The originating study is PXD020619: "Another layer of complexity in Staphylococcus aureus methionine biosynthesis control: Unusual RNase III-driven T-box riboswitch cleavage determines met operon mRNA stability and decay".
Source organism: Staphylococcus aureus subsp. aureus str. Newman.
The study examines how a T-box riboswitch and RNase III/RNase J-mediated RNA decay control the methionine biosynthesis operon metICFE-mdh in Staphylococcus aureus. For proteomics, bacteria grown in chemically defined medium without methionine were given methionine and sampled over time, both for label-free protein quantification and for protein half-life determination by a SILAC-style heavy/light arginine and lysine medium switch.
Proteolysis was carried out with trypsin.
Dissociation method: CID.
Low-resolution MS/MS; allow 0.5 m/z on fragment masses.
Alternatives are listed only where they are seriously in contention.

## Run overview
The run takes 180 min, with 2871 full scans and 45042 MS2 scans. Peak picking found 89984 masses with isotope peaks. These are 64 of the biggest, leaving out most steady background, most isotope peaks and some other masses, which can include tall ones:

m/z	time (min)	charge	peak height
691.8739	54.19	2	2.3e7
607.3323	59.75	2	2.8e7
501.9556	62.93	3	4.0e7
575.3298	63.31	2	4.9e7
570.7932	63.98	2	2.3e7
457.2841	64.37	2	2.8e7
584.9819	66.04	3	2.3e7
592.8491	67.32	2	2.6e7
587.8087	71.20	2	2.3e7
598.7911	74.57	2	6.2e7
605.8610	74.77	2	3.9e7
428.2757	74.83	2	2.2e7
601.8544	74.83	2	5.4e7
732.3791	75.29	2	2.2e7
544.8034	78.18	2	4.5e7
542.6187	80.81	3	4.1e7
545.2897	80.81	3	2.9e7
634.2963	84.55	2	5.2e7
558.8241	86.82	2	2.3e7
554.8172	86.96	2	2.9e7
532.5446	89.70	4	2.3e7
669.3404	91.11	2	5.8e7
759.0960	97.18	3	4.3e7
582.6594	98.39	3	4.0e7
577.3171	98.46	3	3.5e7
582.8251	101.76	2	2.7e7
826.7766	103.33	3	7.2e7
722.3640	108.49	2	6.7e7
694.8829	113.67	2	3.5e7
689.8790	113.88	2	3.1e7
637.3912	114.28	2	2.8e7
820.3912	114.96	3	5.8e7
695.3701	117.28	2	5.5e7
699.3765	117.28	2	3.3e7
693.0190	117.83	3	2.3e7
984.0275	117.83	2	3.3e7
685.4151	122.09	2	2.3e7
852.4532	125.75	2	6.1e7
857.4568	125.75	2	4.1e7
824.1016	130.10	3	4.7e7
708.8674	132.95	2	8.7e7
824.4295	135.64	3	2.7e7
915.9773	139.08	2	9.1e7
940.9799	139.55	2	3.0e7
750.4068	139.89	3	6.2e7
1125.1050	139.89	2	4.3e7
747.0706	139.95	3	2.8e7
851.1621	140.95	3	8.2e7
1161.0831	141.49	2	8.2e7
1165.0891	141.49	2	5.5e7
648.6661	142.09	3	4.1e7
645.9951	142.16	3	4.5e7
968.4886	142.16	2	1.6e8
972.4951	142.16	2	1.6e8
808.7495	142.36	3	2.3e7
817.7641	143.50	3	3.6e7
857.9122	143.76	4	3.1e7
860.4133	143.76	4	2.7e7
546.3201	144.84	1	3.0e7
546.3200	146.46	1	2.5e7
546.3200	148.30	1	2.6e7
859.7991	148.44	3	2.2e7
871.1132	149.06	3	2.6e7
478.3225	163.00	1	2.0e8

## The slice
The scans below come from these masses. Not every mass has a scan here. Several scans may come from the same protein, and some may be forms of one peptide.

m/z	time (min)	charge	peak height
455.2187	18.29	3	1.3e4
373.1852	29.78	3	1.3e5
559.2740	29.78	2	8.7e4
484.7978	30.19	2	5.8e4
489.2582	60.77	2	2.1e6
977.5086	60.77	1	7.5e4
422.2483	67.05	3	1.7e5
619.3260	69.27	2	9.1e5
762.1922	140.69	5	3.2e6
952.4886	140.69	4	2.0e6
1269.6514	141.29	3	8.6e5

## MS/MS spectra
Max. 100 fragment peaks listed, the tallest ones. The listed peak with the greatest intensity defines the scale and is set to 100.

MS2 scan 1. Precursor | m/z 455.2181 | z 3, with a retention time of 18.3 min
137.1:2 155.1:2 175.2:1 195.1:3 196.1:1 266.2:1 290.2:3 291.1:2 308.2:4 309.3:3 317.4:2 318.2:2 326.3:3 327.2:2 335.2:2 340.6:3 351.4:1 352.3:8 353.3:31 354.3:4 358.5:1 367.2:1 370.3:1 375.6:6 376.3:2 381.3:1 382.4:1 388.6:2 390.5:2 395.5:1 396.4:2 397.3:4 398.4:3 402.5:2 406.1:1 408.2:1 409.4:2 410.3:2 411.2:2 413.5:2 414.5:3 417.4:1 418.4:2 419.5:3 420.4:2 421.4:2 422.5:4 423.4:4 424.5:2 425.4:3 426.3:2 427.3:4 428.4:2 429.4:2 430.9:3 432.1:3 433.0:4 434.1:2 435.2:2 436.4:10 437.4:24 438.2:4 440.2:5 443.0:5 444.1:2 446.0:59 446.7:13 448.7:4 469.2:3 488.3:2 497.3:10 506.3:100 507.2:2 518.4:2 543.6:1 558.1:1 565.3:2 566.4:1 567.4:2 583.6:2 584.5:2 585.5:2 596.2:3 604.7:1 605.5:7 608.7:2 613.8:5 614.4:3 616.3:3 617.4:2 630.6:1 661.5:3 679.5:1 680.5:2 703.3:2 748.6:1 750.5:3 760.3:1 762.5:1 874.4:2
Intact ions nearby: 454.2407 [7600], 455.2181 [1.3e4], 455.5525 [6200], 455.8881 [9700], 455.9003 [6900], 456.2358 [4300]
Suggested sequence: HGGGC[Carbamidomethyl]FSGK[Label:13C(6)15N(2)]DPTK[Label:13C(6)15N(2)]
Probability correct: 99%
Other candidates: none found
From: S-adenosylmethionine synthase (metK, A6QHX0)
Assigned peaks: [(195.1, "b2"), (335.2, "y3-H2O"), (353.3, "y3"), (354.3, "y3 isotope"), (469.2, "b5"), (497.3, "b10-H2O++"), (506.3, "b10++"), (613.8, "y12++"), (616.3, "b6"), (661.5, "y6"), (703.3, "b7")]

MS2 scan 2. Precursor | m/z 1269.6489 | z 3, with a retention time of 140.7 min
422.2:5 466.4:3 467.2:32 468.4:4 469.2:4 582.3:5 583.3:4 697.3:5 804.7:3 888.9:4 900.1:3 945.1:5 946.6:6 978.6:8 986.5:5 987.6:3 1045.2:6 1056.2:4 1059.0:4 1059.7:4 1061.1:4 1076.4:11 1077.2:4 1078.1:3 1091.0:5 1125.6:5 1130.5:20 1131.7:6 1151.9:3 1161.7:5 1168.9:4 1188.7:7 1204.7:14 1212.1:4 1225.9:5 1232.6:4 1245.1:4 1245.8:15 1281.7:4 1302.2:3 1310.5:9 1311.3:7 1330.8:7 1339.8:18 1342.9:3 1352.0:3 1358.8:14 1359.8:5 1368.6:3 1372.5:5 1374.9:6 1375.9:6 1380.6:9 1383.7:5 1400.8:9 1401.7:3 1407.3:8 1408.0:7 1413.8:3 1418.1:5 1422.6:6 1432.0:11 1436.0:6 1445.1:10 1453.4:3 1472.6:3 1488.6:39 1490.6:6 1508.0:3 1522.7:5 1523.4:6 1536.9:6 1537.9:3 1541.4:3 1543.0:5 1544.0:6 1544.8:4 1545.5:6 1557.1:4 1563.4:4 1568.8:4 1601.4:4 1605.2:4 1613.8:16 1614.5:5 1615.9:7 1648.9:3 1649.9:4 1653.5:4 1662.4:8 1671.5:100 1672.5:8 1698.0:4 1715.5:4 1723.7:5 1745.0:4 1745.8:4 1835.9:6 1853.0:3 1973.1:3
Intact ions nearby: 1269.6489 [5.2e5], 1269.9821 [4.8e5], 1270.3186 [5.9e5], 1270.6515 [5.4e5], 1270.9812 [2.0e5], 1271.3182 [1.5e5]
Suggested sequence: LFTSESVTEGHPDK[Label:13C(6)15N(2)]IADQVSDAILDAILK[Label:13C(6)15N(2)]DDPNAR[Label:13C(6)15N(4)]
Probability correct: 99%
Other candidates: none found
From: S-adenosylmethionine synthase (metK, A6QHX0)
Assigned peaks: [(467.2, "y4"), (582.3, "y5"), (697.3, "y6"), (946.6, "y8"), (1059.7, "y9"), (1130.5, "y10"), (1131.7, "y10 isotope"), (1168.9, "b22++"), (1188.7, "b11"), (1245.8, "y11"), (1281.7, "b24++"), (1310.5, "y24++"), (1358.8, "y12"), (1359.8, "y12 isotope"), (1374.9, "b26++"), (1400.8, "b13"), (1401.7, "b13 isotope"), (1407.3, "y26++"), (1536.9, "b14"), (1537.9, "b14 isotope"), (1543.0, "y14"), (1544.0, "y14 isotope"), (1613.8, "b30++"), (1745.0, "y16"), (1835.9, "b17")]

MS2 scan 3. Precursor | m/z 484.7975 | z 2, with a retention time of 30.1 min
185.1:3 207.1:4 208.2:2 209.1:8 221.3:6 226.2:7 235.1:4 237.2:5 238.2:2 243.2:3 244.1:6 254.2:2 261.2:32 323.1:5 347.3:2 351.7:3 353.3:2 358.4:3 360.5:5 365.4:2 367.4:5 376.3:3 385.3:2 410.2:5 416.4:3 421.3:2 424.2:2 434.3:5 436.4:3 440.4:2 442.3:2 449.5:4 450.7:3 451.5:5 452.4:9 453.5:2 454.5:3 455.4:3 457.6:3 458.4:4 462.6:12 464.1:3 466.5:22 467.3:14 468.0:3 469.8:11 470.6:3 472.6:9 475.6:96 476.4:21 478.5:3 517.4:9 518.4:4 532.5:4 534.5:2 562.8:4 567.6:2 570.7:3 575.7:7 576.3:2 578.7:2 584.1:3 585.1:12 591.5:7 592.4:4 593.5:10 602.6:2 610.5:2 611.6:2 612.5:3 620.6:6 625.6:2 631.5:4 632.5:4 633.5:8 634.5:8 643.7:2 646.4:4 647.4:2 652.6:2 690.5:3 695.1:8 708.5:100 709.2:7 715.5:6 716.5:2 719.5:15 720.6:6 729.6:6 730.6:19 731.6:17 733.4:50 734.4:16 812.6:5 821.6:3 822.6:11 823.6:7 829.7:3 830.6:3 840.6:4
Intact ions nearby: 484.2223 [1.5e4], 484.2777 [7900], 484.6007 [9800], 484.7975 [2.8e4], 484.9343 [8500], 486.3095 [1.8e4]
Suggested sequence: RPIILDNK
Probability correct: 98%
Other candidates: none found
From: Global transcriptional regulator Spx (spx, P60378)
Assigned peaks: [(237.2, "b2-NH3"), (254.2, "b2"), (261.2, "y2"), (367.4, "b3"), (376.3, "y3"), (452.4, "a4"), (475.6, "p-H2O++"), (593.5, "b5"), (690.5, "b6-H2O"), (708.5, "b6"), (715.5, "y6"), (716.5, "y6 isotope"), (812.6, "y7"), (822.6, "b7"), (823.6, "b7 isotope")]

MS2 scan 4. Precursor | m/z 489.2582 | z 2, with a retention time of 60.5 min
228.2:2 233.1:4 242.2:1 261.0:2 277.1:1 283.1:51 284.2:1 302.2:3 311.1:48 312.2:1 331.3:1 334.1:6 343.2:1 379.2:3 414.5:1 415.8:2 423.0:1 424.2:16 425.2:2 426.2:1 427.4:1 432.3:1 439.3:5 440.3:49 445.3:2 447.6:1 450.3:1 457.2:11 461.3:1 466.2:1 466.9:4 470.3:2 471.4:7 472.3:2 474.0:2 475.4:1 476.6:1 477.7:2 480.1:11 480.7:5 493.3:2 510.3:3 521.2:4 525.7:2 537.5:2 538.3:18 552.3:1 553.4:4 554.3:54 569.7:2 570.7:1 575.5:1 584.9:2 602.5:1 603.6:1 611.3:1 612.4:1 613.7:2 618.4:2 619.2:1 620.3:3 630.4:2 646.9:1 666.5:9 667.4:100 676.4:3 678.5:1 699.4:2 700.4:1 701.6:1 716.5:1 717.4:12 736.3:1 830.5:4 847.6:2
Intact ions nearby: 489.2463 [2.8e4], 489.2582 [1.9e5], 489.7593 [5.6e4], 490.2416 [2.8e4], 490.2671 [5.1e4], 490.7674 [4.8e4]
Suggested sequence: FYINPTGR[Label:13C(6)15N(4)]
Probability correct: 99%
Other candidates: none found
From: S-adenosylmethionine synthase (metK, A6QHX0)
Assigned peaks: [(283.1, "a2"), (311.1, "b2"), (424.2, "b3"), (425.2, "b3 isotope"), (440.3, "y4"), (480.1, "p-H2O++"), (510.3, "a4"), (521.2, "b4-NH3"), (538.3, "b4"), (554.3, "y5"), (667.4, "y6"), (830.5, "y7")]

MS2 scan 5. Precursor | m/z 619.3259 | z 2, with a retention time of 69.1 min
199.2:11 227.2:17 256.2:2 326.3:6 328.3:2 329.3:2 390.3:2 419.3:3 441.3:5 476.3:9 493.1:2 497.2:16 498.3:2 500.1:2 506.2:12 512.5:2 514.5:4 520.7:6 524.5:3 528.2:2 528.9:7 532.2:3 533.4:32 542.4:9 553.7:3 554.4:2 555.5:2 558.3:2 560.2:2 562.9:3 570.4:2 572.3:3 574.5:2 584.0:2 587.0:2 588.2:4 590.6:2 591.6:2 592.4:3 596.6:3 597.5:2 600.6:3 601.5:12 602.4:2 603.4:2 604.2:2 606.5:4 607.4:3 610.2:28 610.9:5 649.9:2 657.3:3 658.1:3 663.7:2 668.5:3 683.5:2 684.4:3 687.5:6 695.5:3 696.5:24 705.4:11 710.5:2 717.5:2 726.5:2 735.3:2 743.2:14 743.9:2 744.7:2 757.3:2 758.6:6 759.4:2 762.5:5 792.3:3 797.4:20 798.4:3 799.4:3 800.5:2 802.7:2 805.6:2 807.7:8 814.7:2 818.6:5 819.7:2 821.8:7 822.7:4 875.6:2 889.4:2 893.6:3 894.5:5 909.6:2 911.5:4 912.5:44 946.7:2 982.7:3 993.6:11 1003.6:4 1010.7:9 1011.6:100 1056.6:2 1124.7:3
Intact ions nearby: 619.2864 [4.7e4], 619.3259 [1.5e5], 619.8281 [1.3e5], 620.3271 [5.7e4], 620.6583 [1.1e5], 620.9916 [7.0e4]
Suggested sequence: IIVDTYGGYAR[Label:13C(6)15N(4)]
Probability correct: 99%
Other candidates: none found
From: S-adenosylmethionine synthase (metK, A6QHX0)
Assigned peaks: [(199.2, "a2"), (227.2, "b2"), (256.2, "y2"), (326.3, "b3"), (419.3, "y3"), (441.3, "b4"), (476.3, "y4"), (497.2, "y9-H2O++"), (506.2, "y9++"), (524.5, "b5-H2O"), (533.4, "y5"), (542.4, "b5"), (562.9, "y10++"), (610.2, "p-H2O++"), (687.5, "b6-H2O"), (696.5, "y6"), (705.4, "b6"), (762.5, "b7"), (797.4, "y7"), (798.4, "y7 isotope"), (894.5, "y8-H2O"), (912.5, "y8"), (993.6, "y9-H2O"), (1011.6, "y9"), (1124.7, "y10")]

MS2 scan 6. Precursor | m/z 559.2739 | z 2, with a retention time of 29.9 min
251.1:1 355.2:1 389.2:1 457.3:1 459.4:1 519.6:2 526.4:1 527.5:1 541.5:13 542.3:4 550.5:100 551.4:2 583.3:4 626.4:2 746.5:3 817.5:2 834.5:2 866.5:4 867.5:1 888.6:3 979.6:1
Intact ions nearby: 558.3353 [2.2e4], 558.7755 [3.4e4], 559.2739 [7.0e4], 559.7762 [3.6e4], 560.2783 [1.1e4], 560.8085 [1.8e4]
Suggested sequence: QTAAYGHFGR[Label:13C(6)15N(4)]
Probability correct: 95%
Other candidates: none found
From: S-adenosylmethionine synthase (metK, A6QHX0)
Assigned peaks: [(526.4, "y4"), (550.5, "p-H2O++"), (583.3, "y5"), (746.5, "y6"), (888.6, "y8")]

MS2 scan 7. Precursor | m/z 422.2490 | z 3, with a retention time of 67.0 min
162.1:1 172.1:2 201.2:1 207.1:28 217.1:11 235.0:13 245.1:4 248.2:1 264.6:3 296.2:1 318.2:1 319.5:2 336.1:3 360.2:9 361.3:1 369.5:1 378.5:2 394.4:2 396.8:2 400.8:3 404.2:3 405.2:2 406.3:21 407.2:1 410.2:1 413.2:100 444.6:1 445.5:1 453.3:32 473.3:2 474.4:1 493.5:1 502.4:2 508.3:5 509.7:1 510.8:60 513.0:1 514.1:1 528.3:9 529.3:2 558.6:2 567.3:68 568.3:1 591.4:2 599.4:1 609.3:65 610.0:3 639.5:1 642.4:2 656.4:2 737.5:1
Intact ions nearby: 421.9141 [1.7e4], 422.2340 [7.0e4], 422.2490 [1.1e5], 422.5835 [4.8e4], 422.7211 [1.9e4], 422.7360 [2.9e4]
Suggested sequence: MLDLK[Label:13C(6)15N(2)]QPIYK[Label:13C(6)15N(2)]
Probability correct: 99%
Other candidates: none found
From: S-adenosylmethionine synthase (metK, A6QHX0)
Assigned peaks: [(217.1, "a2"), (245.1, "b2"), (264.6, "y4++"), (360.2, "b3"), (361.3, "b3 isotope"), (396.8, "y6++"), (413.2, "y3-H2O"), (453.3, "y7++"), (510.8, "y8++"), (528.3, "y4"), (529.3, "y4 isotope"), (567.3, "y9++"), (591.4, "b5-H2O"), (609.3, "b5"), (656.4, "y5")]

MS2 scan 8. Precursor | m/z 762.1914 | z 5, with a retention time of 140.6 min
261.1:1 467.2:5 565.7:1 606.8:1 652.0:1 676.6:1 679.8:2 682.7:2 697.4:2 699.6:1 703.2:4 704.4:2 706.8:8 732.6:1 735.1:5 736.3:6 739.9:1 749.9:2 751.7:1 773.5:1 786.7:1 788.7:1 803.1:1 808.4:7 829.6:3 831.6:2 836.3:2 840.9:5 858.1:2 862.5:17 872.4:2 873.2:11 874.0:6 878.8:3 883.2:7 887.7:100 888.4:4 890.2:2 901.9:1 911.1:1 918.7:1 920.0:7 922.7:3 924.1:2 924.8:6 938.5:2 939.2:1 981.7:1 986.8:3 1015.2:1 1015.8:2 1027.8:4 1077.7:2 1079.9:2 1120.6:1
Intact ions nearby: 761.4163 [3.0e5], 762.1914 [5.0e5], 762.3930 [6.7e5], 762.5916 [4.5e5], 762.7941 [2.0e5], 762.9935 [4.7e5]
Suggested sequence: LFTSESVTEGHPDK[Label:13C(6)15N(2)]IADQVSDAILDAILK[Label:13C(6)15N(2)]DDPNAR[Label:13C(6)15N(4)]
Probability correct: 99%
Other candidates: none found
From: S-adenosylmethionine synthase (metK, A6QHX0)
Assigned peaks: [(467.2, "y4"), (829.6, "y15++"), (873.2, "y16++"), (922.7, "y17++"), (986.8, "y18++")]

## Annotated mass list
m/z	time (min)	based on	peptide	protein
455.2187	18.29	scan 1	HGGGC[Carbamidomethyl]FSGK[Label:13C(6)15N(2)]DPTK[Label:13C(6)15N(2)]	metK
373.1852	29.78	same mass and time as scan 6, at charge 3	QTAAYGHFGR[Label:13C(6)15N(4)]	metK
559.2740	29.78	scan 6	QTAAYGHFGR[Label:13C(6)15N(4)]	metK
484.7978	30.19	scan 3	RPIILDNK	spx
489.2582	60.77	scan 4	FYINPTGR[Label:13C(6)15N(4)]	metK
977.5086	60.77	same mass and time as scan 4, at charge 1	FYINPTGR[Label:13C(6)15N(4)]	metK
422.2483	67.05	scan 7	MLDLK[Label:13C(6)15N(2)]QPIYK[Label:13C(6)15N(2)]	metK
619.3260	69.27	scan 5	IIVDTYGGYAR[Label:13C(6)15N(4)]	metK
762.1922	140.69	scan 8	LFTSESVTEGHPDK[Label:13C(6)15N(2)]IADQVSDAILDAILK[Label:13C(6)15N(2)]DDPNAR[Label:13C(6)15N(4)]	metK
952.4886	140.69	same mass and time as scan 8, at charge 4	LFTSESVTEGHPDK[Label:13C(6)15N(2)]IADQVSDAILDAILK[Label:13C(6)15N(2)]DDPNAR[Label:13C(6)15N(4)]	metK
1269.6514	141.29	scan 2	LFTSESVTEGHPDK[Label:13C(6)15N(2)]IADQVSDAILDAILK[Label:13C(6)15N(2)]DDPNAR[Label:13C(6)15N(4)]	metK

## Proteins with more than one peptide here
- Scans 1, 2, 4, 5, 6, 7 and 8: 6 peptides of S-adenosylmethionine synthase (metK, A6QHX0). These scans cover residues 7-41, 236-243, 260-283 and 357-376 of its 397 residues.